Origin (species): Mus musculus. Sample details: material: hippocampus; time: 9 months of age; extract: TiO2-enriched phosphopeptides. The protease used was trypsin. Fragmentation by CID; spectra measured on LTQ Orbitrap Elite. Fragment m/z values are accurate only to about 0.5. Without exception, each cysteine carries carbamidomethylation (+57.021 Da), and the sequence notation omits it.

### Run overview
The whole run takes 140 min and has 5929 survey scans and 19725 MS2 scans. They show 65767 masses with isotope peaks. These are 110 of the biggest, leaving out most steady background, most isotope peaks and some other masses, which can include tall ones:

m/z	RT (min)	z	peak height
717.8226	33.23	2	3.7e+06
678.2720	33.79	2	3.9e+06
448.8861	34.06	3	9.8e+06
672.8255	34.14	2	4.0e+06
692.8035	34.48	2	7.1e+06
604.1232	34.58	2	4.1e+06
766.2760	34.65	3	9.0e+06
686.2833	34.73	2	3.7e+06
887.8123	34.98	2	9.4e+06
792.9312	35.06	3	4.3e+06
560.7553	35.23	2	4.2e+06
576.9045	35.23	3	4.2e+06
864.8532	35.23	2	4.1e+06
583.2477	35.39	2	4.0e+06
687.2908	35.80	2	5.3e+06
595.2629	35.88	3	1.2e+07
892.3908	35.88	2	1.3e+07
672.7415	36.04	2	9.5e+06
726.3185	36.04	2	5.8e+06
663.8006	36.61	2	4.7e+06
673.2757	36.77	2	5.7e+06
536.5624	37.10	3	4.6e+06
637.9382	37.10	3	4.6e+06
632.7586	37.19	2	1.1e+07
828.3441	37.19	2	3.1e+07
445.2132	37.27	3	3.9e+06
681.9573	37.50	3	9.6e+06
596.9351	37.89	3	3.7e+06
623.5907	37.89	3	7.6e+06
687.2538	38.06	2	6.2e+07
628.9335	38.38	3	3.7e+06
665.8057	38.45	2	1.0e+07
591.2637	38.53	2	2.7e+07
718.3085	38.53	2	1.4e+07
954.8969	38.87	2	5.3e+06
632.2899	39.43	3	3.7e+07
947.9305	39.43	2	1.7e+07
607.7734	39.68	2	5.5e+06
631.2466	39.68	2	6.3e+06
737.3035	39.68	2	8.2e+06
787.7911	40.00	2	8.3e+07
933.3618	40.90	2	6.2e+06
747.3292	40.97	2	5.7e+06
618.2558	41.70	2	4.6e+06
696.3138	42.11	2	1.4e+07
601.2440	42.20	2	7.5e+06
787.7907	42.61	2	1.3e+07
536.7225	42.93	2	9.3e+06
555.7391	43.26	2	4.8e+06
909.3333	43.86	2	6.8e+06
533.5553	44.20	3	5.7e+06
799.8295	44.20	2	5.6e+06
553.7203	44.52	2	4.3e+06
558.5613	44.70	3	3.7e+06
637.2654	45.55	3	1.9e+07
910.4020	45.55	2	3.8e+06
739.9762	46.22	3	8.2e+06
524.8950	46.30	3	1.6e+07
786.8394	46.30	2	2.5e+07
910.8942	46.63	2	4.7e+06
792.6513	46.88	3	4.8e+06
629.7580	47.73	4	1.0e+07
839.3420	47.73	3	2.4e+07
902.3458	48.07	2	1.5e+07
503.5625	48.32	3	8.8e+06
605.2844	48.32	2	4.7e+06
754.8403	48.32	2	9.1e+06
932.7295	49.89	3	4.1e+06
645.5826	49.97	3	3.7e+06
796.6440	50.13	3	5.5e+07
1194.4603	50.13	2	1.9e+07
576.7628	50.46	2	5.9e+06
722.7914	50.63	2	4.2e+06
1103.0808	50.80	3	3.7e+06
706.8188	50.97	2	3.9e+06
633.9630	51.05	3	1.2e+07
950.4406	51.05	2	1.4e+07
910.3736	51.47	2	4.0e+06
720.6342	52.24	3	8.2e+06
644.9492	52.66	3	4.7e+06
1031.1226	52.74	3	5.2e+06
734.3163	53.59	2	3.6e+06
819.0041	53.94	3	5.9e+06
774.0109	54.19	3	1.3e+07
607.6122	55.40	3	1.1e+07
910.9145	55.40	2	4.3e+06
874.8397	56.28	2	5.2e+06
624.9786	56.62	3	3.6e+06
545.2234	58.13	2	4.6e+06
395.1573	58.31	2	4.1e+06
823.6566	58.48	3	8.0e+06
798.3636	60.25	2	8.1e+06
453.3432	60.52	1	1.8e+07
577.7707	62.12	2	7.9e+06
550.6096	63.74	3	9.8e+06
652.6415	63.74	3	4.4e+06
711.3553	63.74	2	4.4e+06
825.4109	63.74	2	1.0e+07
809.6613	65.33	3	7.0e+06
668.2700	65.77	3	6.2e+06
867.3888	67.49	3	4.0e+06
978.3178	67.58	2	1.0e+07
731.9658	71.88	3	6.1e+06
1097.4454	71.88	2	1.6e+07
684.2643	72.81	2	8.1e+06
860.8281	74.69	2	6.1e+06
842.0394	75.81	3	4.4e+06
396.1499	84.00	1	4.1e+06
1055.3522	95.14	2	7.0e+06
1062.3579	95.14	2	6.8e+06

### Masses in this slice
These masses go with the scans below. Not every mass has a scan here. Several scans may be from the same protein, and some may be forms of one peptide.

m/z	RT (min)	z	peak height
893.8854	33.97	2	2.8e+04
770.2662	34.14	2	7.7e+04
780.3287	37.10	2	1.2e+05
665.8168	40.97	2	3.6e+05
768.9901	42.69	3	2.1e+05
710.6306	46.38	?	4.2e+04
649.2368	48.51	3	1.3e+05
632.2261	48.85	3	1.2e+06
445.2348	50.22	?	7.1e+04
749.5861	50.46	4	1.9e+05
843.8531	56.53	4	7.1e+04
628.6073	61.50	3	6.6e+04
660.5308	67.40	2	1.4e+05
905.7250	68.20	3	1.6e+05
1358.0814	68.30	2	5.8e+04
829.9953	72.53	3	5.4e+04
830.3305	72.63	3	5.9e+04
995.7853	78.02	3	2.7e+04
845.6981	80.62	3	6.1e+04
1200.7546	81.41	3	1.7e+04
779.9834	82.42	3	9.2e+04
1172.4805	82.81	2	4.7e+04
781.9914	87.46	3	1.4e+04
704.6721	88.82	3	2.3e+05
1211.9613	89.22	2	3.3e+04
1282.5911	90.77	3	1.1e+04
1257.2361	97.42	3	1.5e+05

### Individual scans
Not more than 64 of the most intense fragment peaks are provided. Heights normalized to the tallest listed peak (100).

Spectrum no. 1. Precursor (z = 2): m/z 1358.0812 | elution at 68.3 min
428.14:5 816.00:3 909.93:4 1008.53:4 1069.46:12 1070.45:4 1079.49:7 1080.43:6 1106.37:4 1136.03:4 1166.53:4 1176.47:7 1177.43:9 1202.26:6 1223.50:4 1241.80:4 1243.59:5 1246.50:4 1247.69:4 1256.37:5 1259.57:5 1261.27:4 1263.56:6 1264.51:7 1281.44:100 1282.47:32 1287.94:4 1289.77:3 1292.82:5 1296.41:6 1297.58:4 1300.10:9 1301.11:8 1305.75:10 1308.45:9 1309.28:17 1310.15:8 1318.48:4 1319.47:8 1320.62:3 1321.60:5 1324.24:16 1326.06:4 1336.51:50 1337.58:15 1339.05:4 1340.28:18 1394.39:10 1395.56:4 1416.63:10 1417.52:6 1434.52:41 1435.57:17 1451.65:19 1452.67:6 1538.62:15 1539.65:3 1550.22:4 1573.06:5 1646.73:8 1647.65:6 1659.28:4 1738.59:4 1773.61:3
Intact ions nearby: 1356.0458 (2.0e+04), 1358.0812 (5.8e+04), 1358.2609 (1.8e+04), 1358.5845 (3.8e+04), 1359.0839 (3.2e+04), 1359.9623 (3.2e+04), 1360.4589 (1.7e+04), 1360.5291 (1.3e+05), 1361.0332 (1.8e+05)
Match: VDLAGS[+79.9663]PEQEASGLPDPQQQCPPGAS
ID confidence: fairly high
Matched peaks: y5 (428.14); b10-H3PO4 (1008.53); y10 (1069.46); y10 iso1 (1070.45); b11-H3PO4 (1079.49); b11-H3PO4 iso1 (1080.43); b10 (1106.37); b12-H3PO4 (1166.53); b11 (1177.43); b13-H3PO4 (1223.50); b12-H2O (1246.50); y12-H2O (1263.56); y12 (1281.44); y12 iso1 (1282.47); precursor-H3PO4++ (1309.28); b13 (1321.60); b14-H3PO4 (1336.51); b14-H3PO4 iso1 (1337.58); b14-H2O (1416.63); b14 (1434.52); b14 iso1 (1435.57); y14 (1451.65); y14 iso1 (1452.67); y15 (1538.62); y15 iso1 (1539.65); b16 (1646.73); b16 iso1 (1647.65); y17 (1738.59)

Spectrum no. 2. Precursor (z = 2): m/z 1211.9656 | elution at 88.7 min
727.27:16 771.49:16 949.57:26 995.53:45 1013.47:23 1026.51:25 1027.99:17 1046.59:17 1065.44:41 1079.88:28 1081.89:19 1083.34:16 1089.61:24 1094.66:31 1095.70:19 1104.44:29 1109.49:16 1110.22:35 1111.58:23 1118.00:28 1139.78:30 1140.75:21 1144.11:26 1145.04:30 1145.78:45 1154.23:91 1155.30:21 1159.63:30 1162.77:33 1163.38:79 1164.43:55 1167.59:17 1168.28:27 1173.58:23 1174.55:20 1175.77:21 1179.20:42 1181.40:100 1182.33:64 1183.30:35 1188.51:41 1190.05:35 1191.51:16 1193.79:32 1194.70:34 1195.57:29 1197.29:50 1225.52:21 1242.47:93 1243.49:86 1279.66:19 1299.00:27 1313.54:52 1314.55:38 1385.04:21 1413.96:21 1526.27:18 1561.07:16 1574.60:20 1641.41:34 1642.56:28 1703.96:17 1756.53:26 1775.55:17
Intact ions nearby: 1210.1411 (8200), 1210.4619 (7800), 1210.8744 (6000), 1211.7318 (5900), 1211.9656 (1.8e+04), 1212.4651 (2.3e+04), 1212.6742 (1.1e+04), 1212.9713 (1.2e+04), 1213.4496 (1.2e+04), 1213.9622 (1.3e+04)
Match: EPAEGNES[+79.9663]SEAPS[+79.9663]PVNAMNSFV
ID confidence: low
Other possibilities: EPAEGNESS[+79.9663]EAPS[+79.9663]PVNAMNSFV [very low]
Positional isomers that this scan does not fully resolve.
Matched peaks, taking the likeliest candidate: b7 (727.27); b11-H3PO4 (1083.34); b10 (1110.22); precursor-H3PO4++ (1163.38); b11 (1181.40); b11 iso1 (1182.33); y11-NH3 (1225.52); y11 (1242.47); y11 iso1 (1243.49); y12 (1313.54); y12 iso1 (1314.55); b15 (1641.41); b15 iso1 (1642.56)

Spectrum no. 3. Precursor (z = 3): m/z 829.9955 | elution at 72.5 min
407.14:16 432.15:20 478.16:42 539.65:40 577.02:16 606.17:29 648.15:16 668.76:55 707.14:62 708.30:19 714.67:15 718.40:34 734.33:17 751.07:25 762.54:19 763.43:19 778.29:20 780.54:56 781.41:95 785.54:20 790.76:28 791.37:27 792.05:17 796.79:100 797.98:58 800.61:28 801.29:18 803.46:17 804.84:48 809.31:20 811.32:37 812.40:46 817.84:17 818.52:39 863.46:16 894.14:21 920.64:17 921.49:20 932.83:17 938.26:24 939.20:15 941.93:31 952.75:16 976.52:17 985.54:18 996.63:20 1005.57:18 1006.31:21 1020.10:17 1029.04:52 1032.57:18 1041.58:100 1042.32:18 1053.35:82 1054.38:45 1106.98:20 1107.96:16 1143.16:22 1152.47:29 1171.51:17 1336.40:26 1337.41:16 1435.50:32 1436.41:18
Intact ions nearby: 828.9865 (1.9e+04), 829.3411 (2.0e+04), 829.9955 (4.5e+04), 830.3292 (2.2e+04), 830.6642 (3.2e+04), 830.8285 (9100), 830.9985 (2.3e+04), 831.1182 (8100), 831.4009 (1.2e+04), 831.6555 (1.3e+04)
Match: NADMSEDMQQDAVDCATQAMEK
ID confidence: high
Matched peaks: y3 (407.14); b4 (432.15); y4 (478.16); y5 (606.17); b6 (648.15); b12++ (668.76); y6 (707.14); y6 iso1 (708.30); b13++ (718.40); y7 (778.29); y15++ (863.46); b8 (894.14); b17-H2O++ (932.83); y8 (938.26); y8 iso1 (939.20); b17++ (941.93); y17-H2O++ (976.52); y17++ (985.54); b18++ (1006.31); y18++ (1029.04); b19++ (1041.58); y9 (1053.35); y9 iso1 (1054.38); b20++ (1106.98); y10 (1152.47); b21++ (1171.51); b12 (1336.40); b12 iso1 (1337.41); b13 (1435.50); b13 iso1 (1436.41)

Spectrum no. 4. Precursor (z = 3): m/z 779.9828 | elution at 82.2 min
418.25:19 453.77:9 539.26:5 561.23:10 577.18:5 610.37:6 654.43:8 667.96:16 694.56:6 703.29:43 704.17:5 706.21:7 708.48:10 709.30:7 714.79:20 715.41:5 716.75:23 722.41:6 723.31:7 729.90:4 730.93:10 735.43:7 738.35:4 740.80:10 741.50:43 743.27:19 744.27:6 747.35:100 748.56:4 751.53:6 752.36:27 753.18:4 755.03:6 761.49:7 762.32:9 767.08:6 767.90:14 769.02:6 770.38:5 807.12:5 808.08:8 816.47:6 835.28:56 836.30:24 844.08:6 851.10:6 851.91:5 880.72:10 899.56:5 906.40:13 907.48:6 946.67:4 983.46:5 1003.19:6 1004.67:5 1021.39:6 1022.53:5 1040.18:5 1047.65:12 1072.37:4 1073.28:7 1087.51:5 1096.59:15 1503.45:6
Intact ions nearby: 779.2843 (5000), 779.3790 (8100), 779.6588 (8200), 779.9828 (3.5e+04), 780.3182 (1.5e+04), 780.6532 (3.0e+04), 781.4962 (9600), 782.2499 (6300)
Match: HYT[+79.9663]VGS[+79.9663]YDSFDAPSDYIIK
ID confidence: very low
Other possibilities: HYTVGS[+79.9663]YDS[+79.9663]FDAPSDYIIK [very low]; HYT[+79.9663]VGSYDS[+79.9663]FDAPSDYIIK [very low]; HYT[+79.9663]VGSY[+79.9663]DSFDAPSDYIIK [very low]
Positional isomers that this scan does not fully resolve.
Matched peaks, taking the likeliest candidate: y7++ (418.25); y8++ (453.77); b10-H3PO4++ (610.37); b11-H3PO4++ (667.96); b12-H3PO4++ (703.29); b11++ (716.75); y6 (738.35); b12-H2O++ (743.27); precursor-H3PO4+++ (747.35); b12++ (752.36); y7 (835.28); y7 iso1 (836.30); y14++ (851.10); y8 (906.40); y8 iso1 (907.48); b16++ (983.46); y9 (1021.39); y9 iso1 (1022.53); b18-H3PO4++ (1047.65); b9-H3PO4 (1072.37); b18++ (1096.59); b12 (1503.45)

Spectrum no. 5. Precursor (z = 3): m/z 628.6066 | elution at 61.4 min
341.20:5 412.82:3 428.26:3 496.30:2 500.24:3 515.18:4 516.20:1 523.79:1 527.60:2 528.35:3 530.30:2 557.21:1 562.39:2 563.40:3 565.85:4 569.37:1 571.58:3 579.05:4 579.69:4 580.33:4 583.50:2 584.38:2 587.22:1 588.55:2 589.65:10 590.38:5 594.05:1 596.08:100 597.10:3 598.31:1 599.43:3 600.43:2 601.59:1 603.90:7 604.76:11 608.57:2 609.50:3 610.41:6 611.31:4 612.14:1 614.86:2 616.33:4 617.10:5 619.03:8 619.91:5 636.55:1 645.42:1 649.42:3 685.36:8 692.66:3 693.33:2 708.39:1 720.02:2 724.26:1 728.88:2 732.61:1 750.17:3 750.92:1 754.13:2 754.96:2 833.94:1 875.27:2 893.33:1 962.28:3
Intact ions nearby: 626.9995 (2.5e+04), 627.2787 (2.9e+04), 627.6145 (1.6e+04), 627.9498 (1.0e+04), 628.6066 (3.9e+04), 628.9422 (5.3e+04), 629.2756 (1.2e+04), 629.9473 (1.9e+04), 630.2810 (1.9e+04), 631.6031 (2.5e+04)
Match: S[+79.9663]PSDLSPES[+79.9663]PVLSSPPK
ID confidence: low
Other possibilities: SPSDLS[+79.9663]PES[+79.9663]PVLSSPPK [very low]; SPS[+79.9663]DLSPES[+79.9663]PVLSSPPK [very low]; S[+79.9663]PSDLS[+79.9663]PESPVLSSPPK [very low]
Positional isomers that this scan does not fully resolve.
Matched peaks, taking the likeliest candidate: y3 (341.20); y8++ (412.82); y4 (428.26); y9++ (496.30); y5 (515.18); y5 iso1 (516.20); b10-H3PO4++ (530.30); precursor-H3PO4+++ (596.08); y12-H3PO4++ (603.90); y11++ (609.50); y6-H2O (610.41); b12++ (685.36); b13++ (728.88); b9-H3PO4 (962.28)

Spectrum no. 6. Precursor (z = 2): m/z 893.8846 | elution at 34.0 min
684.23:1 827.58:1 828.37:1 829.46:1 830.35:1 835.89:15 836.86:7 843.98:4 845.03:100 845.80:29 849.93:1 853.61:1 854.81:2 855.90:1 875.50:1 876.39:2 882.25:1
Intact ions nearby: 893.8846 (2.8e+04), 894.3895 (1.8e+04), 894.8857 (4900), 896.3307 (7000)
Match: RGPGAAGPGAS[+79.9663]GSGHGEER
ID confidence: low
Other possibilities: RGPGAAGPGASGS[+79.9663]GHGEER [very low]
Positional isomers that this scan does not fully resolve.
Matched peaks, taking the likeliest candidate: precursor-H3PO4++ (845.03)

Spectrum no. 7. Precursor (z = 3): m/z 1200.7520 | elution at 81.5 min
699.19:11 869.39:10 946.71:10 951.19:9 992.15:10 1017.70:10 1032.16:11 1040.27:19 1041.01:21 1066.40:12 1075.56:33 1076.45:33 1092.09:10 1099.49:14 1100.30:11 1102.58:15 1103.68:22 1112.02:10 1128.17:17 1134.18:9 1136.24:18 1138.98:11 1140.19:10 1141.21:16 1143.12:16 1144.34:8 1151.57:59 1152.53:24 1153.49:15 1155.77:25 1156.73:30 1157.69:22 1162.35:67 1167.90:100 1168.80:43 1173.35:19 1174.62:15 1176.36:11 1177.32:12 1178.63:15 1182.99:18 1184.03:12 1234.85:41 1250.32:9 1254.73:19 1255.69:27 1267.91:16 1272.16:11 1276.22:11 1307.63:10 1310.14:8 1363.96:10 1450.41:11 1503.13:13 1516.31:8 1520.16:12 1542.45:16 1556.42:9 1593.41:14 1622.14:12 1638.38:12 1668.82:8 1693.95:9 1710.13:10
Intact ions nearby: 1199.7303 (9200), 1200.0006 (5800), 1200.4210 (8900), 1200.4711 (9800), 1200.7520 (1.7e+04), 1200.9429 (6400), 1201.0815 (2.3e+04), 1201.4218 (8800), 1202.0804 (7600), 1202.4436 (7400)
Match: S[+79.9663]DDTSDEDFVEEAGEEDGGSDGMGGDGS[+79.9663]EFLQR with an M+1 precursor
ID confidence: very low
Other possibilities: SDDTS[+79.9663]DEDFVEEAGEEDGGSDGMGGDGS[+79.9663]EFLQR with an M+1 precursor [very low]; SDDT[+79.9663]SDEDFVEEAGEEDGGSDGMGGDGS[+79.9663]EFLQR with an M+1 precursor [very low]; S[+79.9663]DDTSDEDFVEEAGEEDGGS[+79.9663]DGMGGDGSEFLQR with an M+1 precursor [very low]
Positional isomers that this scan does not fully resolve.
Matched peaks, taking the likeliest candidate: b16-H3PO4++ (869.39); y20++ (1040.27); b21++ (1134.18); b22++ (1162.35); precursor-H3PO4+++ (1167.90); b10-H2O (1173.35); y24++ (1254.73); y27++ (1450.41)

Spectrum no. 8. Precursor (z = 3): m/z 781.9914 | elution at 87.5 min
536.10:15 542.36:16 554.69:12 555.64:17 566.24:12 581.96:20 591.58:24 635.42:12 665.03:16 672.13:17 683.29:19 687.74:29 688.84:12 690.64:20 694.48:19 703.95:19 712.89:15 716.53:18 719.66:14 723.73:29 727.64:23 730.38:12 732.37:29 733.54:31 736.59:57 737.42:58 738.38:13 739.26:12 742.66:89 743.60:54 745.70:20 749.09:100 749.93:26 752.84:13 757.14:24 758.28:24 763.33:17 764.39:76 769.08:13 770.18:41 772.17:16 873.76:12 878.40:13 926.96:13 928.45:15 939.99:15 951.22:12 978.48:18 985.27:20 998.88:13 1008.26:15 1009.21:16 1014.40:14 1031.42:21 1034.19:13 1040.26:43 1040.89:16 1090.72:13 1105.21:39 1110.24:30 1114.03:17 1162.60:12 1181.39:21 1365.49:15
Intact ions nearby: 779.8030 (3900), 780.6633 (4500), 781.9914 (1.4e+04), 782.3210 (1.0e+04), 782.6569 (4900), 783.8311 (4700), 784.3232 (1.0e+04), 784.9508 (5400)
Match: no reliable match

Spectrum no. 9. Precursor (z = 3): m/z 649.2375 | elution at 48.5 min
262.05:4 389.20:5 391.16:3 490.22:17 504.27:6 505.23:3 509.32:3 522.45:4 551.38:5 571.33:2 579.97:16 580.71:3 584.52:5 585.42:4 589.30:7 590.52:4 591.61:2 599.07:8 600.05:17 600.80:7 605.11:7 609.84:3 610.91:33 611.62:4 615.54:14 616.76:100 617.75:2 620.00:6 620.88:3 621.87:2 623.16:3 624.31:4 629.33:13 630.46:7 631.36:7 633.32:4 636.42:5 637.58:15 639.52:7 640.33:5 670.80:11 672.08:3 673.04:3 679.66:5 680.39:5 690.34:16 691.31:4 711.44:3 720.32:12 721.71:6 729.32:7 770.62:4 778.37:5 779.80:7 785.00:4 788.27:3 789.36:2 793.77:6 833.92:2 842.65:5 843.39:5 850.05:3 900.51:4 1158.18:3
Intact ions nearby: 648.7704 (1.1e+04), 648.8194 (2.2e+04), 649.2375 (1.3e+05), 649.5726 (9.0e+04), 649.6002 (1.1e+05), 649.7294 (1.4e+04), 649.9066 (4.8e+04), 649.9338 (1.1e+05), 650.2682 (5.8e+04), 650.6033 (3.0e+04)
Match: KTS[+79.9663]FDENDS[+79.9663]EELEDK
ID confidence: medium
Other possibilities: KT[+79.9663]SFDENDS[+79.9663]EELEDK [very low]
Positional isomers that this scan does not fully resolve.
Matched peaks, taking the likeliest candidate: y2 (262.05); y3 (391.16); y4 (504.27); y4 iso1 (505.23); b8++ (509.32); y9++ (579.97); precursor-H3PO4+++ (616.76); y5 (633.32); b6-H3PO4 (690.34); b6-H3PO4 iso1 (691.31); b11++ (721.71); b12-H3PO4++ (729.32); b12++ (778.37); b6 (788.27); b13-H3PO4++ (793.77)

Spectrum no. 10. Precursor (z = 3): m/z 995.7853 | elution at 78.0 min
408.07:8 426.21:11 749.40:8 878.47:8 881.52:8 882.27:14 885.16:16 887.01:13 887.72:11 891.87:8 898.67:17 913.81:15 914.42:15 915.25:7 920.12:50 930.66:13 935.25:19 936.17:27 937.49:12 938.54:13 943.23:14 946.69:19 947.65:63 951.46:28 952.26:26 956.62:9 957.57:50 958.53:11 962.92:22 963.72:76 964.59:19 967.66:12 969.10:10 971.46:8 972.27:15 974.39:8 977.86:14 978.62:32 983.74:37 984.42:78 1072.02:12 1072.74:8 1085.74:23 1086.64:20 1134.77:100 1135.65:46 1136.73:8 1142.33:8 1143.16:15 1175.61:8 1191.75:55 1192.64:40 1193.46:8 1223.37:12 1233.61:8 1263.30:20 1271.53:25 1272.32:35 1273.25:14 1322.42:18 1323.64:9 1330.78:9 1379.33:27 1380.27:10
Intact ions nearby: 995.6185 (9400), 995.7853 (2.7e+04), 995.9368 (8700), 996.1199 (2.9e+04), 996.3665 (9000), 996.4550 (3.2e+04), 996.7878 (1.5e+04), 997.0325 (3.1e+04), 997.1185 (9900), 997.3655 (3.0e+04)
Match: EVNTCNPSTITGTLS[+79.9663]RLSLDEDEEPK
ID confidence: low
Other possibilities: EVNTCNPSTITGTLSRLS[+79.9663]LDEDEEPK [very low]; EVNTCNPSTITGT[+79.9663]LSRLSLDEDEEPK [very low]; EVNTCNPSTIT[+79.9663]GTLSRLSLDEDEEPK [very low]
Positional isomers that this scan does not fully resolve.
Matched peaks, taking the likeliest candidate: b4-H2O (426.21); y12++ (749.40); y15++ (885.16); y24+++ or y25-H3PO4+++ (920.12); y17-H3PO4++ (943.23); b18-H3PO4++ (957.57); b17++ (962.92); y8 (974.39); y20-H3PO4++ or y19++ (1085.74); y20++ (1134.77); y21-H3PO4++ (1142.33); y21++ (1191.75); b22-H2O++ (1233.61); y22++ (1271.53); y23++ or b24-H3PO4++ (1322.42); y11 (1330.78); y24++ (1379.33)

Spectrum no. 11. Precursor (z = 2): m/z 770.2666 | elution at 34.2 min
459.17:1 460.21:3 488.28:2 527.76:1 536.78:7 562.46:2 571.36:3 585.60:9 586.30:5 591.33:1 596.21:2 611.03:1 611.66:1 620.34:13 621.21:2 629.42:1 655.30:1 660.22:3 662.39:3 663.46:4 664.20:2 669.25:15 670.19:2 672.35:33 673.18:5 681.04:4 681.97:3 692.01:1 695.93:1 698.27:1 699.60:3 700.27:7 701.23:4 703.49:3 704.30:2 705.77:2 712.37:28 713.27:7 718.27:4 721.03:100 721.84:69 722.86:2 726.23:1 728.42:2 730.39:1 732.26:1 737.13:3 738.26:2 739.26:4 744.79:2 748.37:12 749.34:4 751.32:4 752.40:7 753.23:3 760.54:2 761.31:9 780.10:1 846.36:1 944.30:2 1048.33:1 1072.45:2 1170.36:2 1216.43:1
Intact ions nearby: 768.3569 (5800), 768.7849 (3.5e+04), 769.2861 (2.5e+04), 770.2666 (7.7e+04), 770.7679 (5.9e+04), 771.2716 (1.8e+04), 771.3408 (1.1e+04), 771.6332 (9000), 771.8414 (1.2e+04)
Match: SDS[+79.9663]PES[+79.9663]DTEREK
ID confidence: medium
Other possibilities: SDS[+79.9663]PESDT[+79.9663]EREK [very low]
Positional isomers that this scan does not fully resolve.
Matched peaks, taking the likeliest candidate: y8-H3PO4++ (488.28); y9-H3PO4++ (536.78); y9++ (585.60); b5 (596.21); y10-H3PO4++ (620.34); y5 (662.39); y10++ (669.25); precursor-H3PO4++ (721.03); precursor-H2O++ (761.31); y7-H3PO4 (846.36); y9-H3PO4 (1072.45)

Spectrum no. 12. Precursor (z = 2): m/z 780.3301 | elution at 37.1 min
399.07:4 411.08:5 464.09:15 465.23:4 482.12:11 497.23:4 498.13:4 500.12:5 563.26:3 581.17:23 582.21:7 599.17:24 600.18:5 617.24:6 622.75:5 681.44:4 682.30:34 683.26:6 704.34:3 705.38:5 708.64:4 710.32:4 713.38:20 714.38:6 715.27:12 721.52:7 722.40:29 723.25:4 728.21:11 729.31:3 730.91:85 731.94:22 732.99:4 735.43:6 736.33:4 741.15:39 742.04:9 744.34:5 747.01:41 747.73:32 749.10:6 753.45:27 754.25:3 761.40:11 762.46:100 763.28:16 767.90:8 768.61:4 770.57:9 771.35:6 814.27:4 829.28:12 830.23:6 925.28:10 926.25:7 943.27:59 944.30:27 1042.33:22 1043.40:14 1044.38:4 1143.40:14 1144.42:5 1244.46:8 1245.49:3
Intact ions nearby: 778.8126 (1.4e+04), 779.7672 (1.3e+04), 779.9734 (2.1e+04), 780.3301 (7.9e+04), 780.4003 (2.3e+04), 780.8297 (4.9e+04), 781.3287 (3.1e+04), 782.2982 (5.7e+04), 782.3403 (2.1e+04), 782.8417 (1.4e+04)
Match: EGETTVNTETSS[+79.9663]PK
ID confidence: fairly high
Other possibilities: EGETTVNTETS[+79.9663]SPK [very low]
Positional isomers that this scan does not fully resolve.
Matched peaks, taking the likeliest candidate: b4-H2O (399.07); y3 (411.08); y4 (498.13); b5-H2O (500.12); y5-H2O (581.17); y5 or b6-H2O (599.17); b6 (617.24); y11++ (622.75); y6 (728.21); y6 iso1 (729.31); precursor-H3PO4++ (730.91); b8-H2O (814.27); y7 (829.28); y7 iso1 (830.23); y8-H2O (925.28); y8 (943.27); y9 (1042.33); y9 iso1 (1043.40); y10 (1143.40); y10 iso1 (1144.42); y11 (1244.46); y11 iso1 (1245.49)

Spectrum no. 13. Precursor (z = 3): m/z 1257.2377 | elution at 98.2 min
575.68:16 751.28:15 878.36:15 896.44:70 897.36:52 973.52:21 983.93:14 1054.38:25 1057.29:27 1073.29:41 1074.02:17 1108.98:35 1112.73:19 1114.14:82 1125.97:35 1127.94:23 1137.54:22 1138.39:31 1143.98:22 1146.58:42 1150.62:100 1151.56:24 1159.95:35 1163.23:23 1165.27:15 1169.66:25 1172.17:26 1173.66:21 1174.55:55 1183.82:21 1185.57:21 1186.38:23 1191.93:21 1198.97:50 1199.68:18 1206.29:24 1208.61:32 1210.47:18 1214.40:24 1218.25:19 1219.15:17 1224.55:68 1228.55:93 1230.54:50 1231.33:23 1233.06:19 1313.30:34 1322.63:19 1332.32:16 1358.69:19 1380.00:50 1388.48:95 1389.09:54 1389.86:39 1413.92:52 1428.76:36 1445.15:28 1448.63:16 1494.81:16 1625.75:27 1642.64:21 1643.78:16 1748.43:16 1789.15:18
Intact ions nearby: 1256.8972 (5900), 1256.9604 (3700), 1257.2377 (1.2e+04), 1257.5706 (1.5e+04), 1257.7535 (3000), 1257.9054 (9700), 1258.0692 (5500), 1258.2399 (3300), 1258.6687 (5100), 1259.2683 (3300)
Match: EGS[+79.9663]LGDELLPLGYAEPEPQEGASAGAPS[+79.9663]PTLELASR with an M+1 precursor
ID confidence: very low
Other possibilities: EGS[+79.9663]LGDELLPLGYAEPEPQEGASAGAPSPTLELAS[+79.9663]R with an M+1 precursor [very low]; EGS[+79.9663]LGDELLPLGYAEPEPQEGASAGAPSPT[+79.9663]LELASR with an M+1 precursor [very low]
Positional isomers that this scan does not fully resolve.
Matched peaks, taking the likeliest candidate: b9-H3PO4 (896.44); b20-H3PO4++ (1054.38); y21++ (1073.29); y22++ (1137.54); y10 (1150.62); y10 iso1 (1151.56); b23++ (1210.47); precursor-H3PO4+++ (1224.55); b27++ (1358.69); y27++ (1388.48); y28++ (1445.15)

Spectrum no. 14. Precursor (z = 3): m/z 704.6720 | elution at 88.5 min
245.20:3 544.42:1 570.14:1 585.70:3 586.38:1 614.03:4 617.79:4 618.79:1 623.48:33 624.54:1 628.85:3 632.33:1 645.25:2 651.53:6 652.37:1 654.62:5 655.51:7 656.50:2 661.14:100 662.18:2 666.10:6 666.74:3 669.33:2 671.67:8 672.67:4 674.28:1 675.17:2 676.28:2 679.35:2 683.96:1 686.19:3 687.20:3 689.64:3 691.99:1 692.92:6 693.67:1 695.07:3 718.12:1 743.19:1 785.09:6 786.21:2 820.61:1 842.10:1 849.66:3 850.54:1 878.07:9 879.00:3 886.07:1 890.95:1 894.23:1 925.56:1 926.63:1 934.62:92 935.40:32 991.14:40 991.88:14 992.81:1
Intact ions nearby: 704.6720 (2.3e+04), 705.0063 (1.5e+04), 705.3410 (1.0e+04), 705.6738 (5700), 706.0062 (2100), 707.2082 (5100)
Match: S[+79.9663]RRESPESEGPIYEGLIL
ID confidence: medium
Other possibilities: SRRES[+79.9663]PESEGPIYEGLIL [very low]; SRRESPES[+79.9663]EGPIYEGLIL [very low]
Positional isomers that this scan does not fully resolve.
Matched peaks, taking the likeliest candidate: y2 (245.20); b16+++ (623.48); b12-H3PO4++ (654.62); b17+++ (661.14); b13++ (785.09); b14++ (849.66); b15++ (878.07); b16++ (934.62); b17++ (991.14)

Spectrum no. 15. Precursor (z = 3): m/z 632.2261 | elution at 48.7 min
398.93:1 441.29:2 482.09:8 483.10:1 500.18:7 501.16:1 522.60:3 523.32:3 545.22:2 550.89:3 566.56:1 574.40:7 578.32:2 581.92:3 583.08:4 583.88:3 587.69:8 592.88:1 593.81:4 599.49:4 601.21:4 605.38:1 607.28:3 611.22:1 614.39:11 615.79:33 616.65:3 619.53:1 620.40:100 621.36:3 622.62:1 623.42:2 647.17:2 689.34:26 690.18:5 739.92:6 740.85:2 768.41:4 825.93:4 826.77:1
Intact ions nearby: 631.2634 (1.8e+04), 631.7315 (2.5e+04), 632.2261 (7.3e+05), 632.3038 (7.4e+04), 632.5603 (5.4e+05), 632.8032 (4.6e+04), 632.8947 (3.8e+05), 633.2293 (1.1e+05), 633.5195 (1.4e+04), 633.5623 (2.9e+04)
Match: EDDGTFGEY[+79.9663]SDAEDHK
ID confidence: low
Other possibilities: EDDGTFGEYS[+79.9663]DAEDHK [low]
Positional isomers that this scan does not fully resolve.
Matched peaks, taking the likeliest candidate: b5-H2O (500.18); b5-H2O iso1 (501.16); y8++ (522.60); y10++ (615.79); y11++ (689.34); y13++ (768.41); y14++ (825.93)

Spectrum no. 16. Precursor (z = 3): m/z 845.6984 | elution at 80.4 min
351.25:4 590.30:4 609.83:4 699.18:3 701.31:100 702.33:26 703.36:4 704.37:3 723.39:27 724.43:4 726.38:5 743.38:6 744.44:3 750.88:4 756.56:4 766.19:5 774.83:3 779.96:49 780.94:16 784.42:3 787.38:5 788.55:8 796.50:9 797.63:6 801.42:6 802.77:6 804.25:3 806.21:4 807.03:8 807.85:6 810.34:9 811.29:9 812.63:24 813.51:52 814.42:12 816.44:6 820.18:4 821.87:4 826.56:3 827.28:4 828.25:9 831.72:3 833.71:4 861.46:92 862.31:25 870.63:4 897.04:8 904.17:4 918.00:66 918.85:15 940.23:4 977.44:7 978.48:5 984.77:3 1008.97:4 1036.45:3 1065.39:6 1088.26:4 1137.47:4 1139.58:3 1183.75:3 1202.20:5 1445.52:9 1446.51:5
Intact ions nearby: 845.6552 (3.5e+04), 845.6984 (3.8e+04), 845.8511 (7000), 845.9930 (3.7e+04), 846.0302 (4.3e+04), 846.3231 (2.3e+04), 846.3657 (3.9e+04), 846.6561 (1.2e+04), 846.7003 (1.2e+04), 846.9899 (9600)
Match: [-17.0265]-QNS[+79.9663]ATERADS[+79.9663]IEIYIPEAQTR
ID confidence: medium
Other possibilities: [-17.0265]-QNSAT[+79.9663]ERADS[+79.9663]IEIYIPEAQTR [very low]; [-17.0265]-QNS[+79.9663]AT[+79.9663]ERADSIEIYIPEAQTR [very low]
Positional isomers that this scan does not fully resolve.
Matched peaks, taking the likeliest candidate: y6++ (351.25); b11-H3PO4++ (609.83); y6 (701.31); y6 iso1 (702.33); b12++ (723.39); b13++ (779.96); y7-H2O (796.50); y7-H2O iso1 (797.63); b14-H3PO4++ (812.63); precursor-H3PO4+++ (813.51); b14++ (861.46); b15++ (918.00); y8 (977.44); b12 (1445.52); b12 iso1 (1446.51)

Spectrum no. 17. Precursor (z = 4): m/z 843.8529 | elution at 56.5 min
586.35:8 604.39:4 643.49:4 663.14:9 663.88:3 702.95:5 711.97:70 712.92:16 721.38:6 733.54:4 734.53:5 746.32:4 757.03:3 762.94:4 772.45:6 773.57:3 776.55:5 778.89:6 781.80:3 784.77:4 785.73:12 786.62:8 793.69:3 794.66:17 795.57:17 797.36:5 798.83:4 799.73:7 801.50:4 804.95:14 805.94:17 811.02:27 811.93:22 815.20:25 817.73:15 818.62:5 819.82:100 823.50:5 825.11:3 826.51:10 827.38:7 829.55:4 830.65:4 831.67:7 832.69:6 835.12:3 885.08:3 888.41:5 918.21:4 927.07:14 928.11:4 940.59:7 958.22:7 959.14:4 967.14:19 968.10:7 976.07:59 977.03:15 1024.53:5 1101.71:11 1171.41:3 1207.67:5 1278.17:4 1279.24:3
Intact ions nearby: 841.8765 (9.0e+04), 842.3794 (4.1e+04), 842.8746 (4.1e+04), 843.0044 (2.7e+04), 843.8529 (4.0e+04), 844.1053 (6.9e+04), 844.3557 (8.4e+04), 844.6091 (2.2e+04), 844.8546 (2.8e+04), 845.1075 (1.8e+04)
Match: SSTEARPGTSTAGT[+79.9663]PDGPEAPPGPDAS[+79.9663]PDASFGK
ID confidence: low
Other possibilities: SSTEARPGTS[+79.9663]TAGTPDGPEAPPGPDAS[+79.9663]PDASFGK [very low]; SSTEARPGTST[+79.9663]AGTPDGPEAPPGPDAS[+79.9663]PDASFGK [very low]; SSTEARPGT[+79.9663]STAGTPDGPEAPPGPDAS[+79.9663]PDASFGK [very low]
Positional isomers that this scan does not fully resolve.
Matched peaks, taking the likeliest candidate: y11++ (586.35); y14-H3PO4++ or y13++ (663.14); y14++ (711.97); y7 (721.38); precursor-H3PO4++++ (819.82); y8 (888.41); b20-H3PO4++ (927.07); b19++ (940.59); b20-H2O++ (967.14); b20++ (976.07); b23++ (1101.71); y11 (1171.41); b25++ (1207.67)

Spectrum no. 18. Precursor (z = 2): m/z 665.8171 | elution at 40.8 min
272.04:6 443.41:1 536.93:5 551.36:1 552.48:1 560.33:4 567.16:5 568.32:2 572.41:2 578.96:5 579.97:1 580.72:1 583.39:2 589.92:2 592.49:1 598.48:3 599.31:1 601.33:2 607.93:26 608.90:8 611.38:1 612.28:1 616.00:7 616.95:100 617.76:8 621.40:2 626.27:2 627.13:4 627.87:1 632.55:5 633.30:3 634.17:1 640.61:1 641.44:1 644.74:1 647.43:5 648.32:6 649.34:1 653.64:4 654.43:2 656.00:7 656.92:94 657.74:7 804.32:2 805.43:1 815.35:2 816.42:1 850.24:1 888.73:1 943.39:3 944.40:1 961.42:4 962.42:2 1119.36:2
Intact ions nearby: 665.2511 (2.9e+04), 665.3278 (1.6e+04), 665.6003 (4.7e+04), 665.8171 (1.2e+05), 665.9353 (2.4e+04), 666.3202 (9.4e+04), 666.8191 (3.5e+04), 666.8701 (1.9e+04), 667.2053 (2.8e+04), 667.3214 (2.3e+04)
Match: none found

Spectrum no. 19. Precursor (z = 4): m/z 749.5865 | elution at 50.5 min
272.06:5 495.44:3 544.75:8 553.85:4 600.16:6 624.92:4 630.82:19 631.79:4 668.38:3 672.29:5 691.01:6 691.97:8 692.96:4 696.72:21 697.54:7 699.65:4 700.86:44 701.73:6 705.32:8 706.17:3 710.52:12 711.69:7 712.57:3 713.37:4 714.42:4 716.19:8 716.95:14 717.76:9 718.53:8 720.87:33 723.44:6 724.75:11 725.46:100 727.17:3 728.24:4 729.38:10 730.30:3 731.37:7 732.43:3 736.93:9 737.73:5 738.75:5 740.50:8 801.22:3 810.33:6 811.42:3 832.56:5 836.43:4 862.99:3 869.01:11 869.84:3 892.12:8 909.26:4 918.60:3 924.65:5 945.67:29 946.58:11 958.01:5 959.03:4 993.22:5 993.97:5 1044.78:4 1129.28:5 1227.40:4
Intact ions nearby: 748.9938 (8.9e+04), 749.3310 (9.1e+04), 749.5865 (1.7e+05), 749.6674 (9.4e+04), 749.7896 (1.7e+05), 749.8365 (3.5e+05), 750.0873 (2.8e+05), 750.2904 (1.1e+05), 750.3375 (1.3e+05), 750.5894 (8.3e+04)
Match: SHS[+79.9663]PTHTPT[+79.9663]PETKPPTEDELHQQIK
ID confidence: very low
Other possibilities: SHS[+79.9663]PTHT[+79.9663]PTPETKPPTEDELHQQIK [very low]; S[+79.9663]HS[+79.9663]PTHTPTPETKPPTEDELHQQIK [very low]; S[+79.9663]HSPTHT[+79.9663]PTPETKPPTEDELHQQIK [very low]
Positional isomers that this scan does not fully resolve.
Matched peaks, taking the likeliest candidate: y16+++ (630.82); b18+++ (700.86); precursor-H3PO4++++ (725.46); b6 (727.17); b7-H2O (810.33); b7-H2O iso1 (811.42); y14++ (832.56); y22+++ (869.01); y16++ (945.67)

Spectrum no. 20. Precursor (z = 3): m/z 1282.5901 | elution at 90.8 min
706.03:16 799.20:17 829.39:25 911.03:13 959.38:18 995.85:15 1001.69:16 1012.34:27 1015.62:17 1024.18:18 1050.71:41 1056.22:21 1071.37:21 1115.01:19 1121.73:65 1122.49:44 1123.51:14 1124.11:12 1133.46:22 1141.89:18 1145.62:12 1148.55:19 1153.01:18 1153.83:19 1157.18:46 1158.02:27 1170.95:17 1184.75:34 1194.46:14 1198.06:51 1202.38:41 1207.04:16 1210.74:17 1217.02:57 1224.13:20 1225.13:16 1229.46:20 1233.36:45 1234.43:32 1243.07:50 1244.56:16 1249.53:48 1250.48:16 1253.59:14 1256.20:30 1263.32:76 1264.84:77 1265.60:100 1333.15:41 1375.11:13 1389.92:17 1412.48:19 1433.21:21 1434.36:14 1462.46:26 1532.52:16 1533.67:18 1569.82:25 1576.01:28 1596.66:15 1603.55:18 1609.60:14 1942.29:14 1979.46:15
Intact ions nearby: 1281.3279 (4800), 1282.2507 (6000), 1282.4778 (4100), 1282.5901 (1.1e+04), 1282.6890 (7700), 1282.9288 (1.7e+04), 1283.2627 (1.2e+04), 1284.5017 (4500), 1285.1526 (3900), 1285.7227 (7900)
Match: LAS[+79.9663]PSGS[+79.9663]TSSGLEVVAPEVTSAPVSGPGILDDSATICR with an M+1 precursor
ID confidence: very low
Other possibilities: LAS[+79.9663]PSGSTS[+79.9663]SGLEVVAPEVTSAPVSGPGILDDSATICR with an M+1 precursor [very low]; LAS[+79.9663]PSGSTSS[+79.9663]GLEVVAPEVTSAPVSGPGILDDSATICR with an M+1 precursor [very low]; LAS[+79.9663]PS[+79.9663]GSTSSGLEVVAPEVTSAPVSGPGILDDSATICR with an M+1 precursor [very low]
Positional isomers that this scan does not fully resolve.
Matched peaks, taking the likeliest candidate: y16++ (829.39); y19++ (959.38); b20++ (1015.62); y9 (1050.71); y22++ (1121.73); y10-H2O (1145.62); y23++ (1157.18); y24++ (1207.04); precursor-H3PO4+++ (1249.53); y25++ (1256.20); b26++ (1264.84); b15 (1532.52); b15 iso1 (1533.67); b32++ (1569.82); b16 (1603.55)

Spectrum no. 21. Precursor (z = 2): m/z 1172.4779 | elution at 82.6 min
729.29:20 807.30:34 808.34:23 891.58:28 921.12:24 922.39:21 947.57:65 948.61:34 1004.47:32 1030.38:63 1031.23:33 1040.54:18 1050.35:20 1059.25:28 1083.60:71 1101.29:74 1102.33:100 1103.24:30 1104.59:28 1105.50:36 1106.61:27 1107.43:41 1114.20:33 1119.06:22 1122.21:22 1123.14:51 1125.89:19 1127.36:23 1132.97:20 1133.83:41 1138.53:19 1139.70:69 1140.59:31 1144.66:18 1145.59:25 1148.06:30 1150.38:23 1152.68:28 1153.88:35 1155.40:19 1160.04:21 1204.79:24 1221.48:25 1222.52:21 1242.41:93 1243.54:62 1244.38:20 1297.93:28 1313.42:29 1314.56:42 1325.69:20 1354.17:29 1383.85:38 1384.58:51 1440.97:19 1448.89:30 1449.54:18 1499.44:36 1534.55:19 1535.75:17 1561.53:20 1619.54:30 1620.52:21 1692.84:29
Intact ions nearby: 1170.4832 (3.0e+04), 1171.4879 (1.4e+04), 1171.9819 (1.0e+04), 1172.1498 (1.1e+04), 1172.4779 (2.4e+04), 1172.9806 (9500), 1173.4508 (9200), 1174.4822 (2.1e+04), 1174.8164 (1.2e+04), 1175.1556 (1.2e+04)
Match: EPAEGNESSEAPS[+79.9663]PVNAMNSFV with an M+1 precursor
ID confidence: very low
Other possibilities: EPAEGNESSEAPS[+79.9663]PVN[+0.9840]AMNSFV [very low]; EPAEGNESSEAPS[+79.9663]PVNAMN[+0.9840]SFV [very low]
A deamidated peptide is hard to tell from a heavier isotope of the unmodified one.
Matched peaks, taking the likeliest candidate: b10 (1030.38); b10 iso1 (1031.23); b11 (1101.29); precursor-H3PO4++ (1123.14); y10-H2O (1127.36); y11-H3PO4 (1144.66); y10 (1145.59); y11 (1242.41); y11 iso1 (1243.54); y12 (1313.42); b15 (1561.53)

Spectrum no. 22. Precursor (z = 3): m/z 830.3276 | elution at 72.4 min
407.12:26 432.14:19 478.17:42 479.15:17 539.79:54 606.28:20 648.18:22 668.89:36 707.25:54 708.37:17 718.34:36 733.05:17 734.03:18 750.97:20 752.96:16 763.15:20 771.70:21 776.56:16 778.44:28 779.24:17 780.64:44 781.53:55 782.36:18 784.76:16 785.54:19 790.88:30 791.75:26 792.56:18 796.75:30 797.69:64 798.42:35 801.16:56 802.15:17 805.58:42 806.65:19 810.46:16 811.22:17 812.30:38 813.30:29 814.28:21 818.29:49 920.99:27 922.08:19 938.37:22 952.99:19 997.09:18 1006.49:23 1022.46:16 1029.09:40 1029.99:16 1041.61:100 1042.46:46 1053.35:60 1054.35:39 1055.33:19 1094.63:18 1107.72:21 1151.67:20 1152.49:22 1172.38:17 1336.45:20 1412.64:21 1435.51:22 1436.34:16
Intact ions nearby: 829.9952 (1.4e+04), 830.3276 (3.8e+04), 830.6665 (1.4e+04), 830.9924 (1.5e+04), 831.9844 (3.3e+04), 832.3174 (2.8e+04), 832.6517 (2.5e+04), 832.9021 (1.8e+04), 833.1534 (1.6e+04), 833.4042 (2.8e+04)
Match: NADMSEDMQQDAVDCATQAMEK with an M+1 precursor
ID confidence: fairly high
Matched peaks: y3 (407.12); b4 (432.14); y4 (478.17); y4 iso1 (479.15); y5 (606.28); b6 (648.18); b12++ (668.89); y6 (707.25); y6 iso1 (708.37); b13++ (718.34); y13++ (734.03); b7 (763.15); y7 (778.44); y7 iso1 (779.24); y14++ (797.69); y16++ (920.99); y8 (938.37); y18++ (1029.09); b19++ (1041.61); y9 (1053.35); y9 iso1 (1054.35); y19++ (1094.63); y10 (1152.49); b12 (1336.45); b13 (1435.51); b13 iso1 (1436.34)

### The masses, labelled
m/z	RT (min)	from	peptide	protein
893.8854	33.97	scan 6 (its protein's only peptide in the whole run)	RGPGAAGPGAS[+79.9663]GSGHGEER (only a guess)	Adra2a, if the peptide is right (rests on one peptide)
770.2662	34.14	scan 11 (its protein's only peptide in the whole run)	SDS[+79.9663]PES[+79.9663]DTEREK (site uncertain)	Prpf40a (rests on one peptide)
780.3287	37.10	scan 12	EGETTVNTETSS[+79.9663]PK (site uncertain)	Wnk3
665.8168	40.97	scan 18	unknown	-
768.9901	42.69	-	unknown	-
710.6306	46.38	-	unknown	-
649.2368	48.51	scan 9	KTS[+79.9663]FDENDS[+79.9663]EELEDK (site uncertain)	Eif5b
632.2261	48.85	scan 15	EDDGTFGEY[+79.9663]SDAEDHK (site uncertain)	Nrcam
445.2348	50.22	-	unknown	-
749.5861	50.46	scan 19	SHS[+79.9663]PTHTPT[+79.9663]PETKPPTEDELHQQIK (only a guess)	Rgs7, if the peptide is right
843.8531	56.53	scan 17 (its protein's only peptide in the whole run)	SSTEARPGTSTAGT[+79.9663]PDGPEAPPGPDAS[+79.9663]PDASFGK (only a guess)	Pitpnm1, if the peptide is right (rests on one peptide)
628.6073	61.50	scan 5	S[+79.9663]PSDLSPES[+79.9663]PVLSSPPK (site uncertain)	Stmn3
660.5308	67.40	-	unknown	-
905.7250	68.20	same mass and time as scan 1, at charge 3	VDLAGS[+79.9663]PEQEASGLPDPQQQCPPGAS	Gpsm1
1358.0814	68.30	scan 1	VDLAGS[+79.9663]PEQEASGLPDPQQQCPPGAS	Gpsm1
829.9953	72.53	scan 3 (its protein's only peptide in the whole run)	NADMSEDMQQDAVDCATQAMEK	Dynll2 (rests on one peptide)
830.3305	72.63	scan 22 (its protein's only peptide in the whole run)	NADMSEDMQQDAVDCATQAMEK with an M+1 precursor	Dynll2 (rests on one peptide)
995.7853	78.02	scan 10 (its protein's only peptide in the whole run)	EVNTCNPSTITGTLS[+79.9663]RLSLDEDEEPK (site uncertain)	Adgrb2 (rests on one peptide)
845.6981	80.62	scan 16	[-17.0265]-QNS[+79.9663]ATERADS[+79.9663]IEIYIPEAQTR (site uncertain)	Dlgap2
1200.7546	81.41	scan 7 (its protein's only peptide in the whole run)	S[+79.9663]DDTSDEDFVEEAGEEDGGSDGMGGDGS[+79.9663]EFLQR with an M+1 precursor (only a guess)	Hexim1, if the peptide is right (rests on one peptide)
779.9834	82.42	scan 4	HYT[+79.9663]VGS[+79.9663]YDSFDAPSDYIIK (only a guess)	Shank1, if the peptide is right
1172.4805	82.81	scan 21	EPAEGNESSEAPS[+79.9663]PVNAMNSFV with an M+1 precursor (only a guess)	Nrcam, if the peptide is right
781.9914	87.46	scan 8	unknown	-
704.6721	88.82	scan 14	S[+79.9663]RRESPESEGPIYEGLIL (site uncertain)	Vps35
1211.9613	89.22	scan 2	EPAEGNES[+79.9663]SEAPS[+79.9663]PVNAMNSFV (only a guess)	Nrcam, if the peptide is right
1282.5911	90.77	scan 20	LAS[+79.9663]PSGS[+79.9663]TSSGLEVVAPEVTSAPVSGPGILDDSATICR with an M+1 precursor (only a guess)	Trim28, if the peptide is right
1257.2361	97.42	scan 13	EGS[+79.9663]LGDELLPLGYAEPEPQEGASAGAPS[+79.9663]PTLELASR with an M+1 precursor (only a guess)	Kctd12, if the peptide is right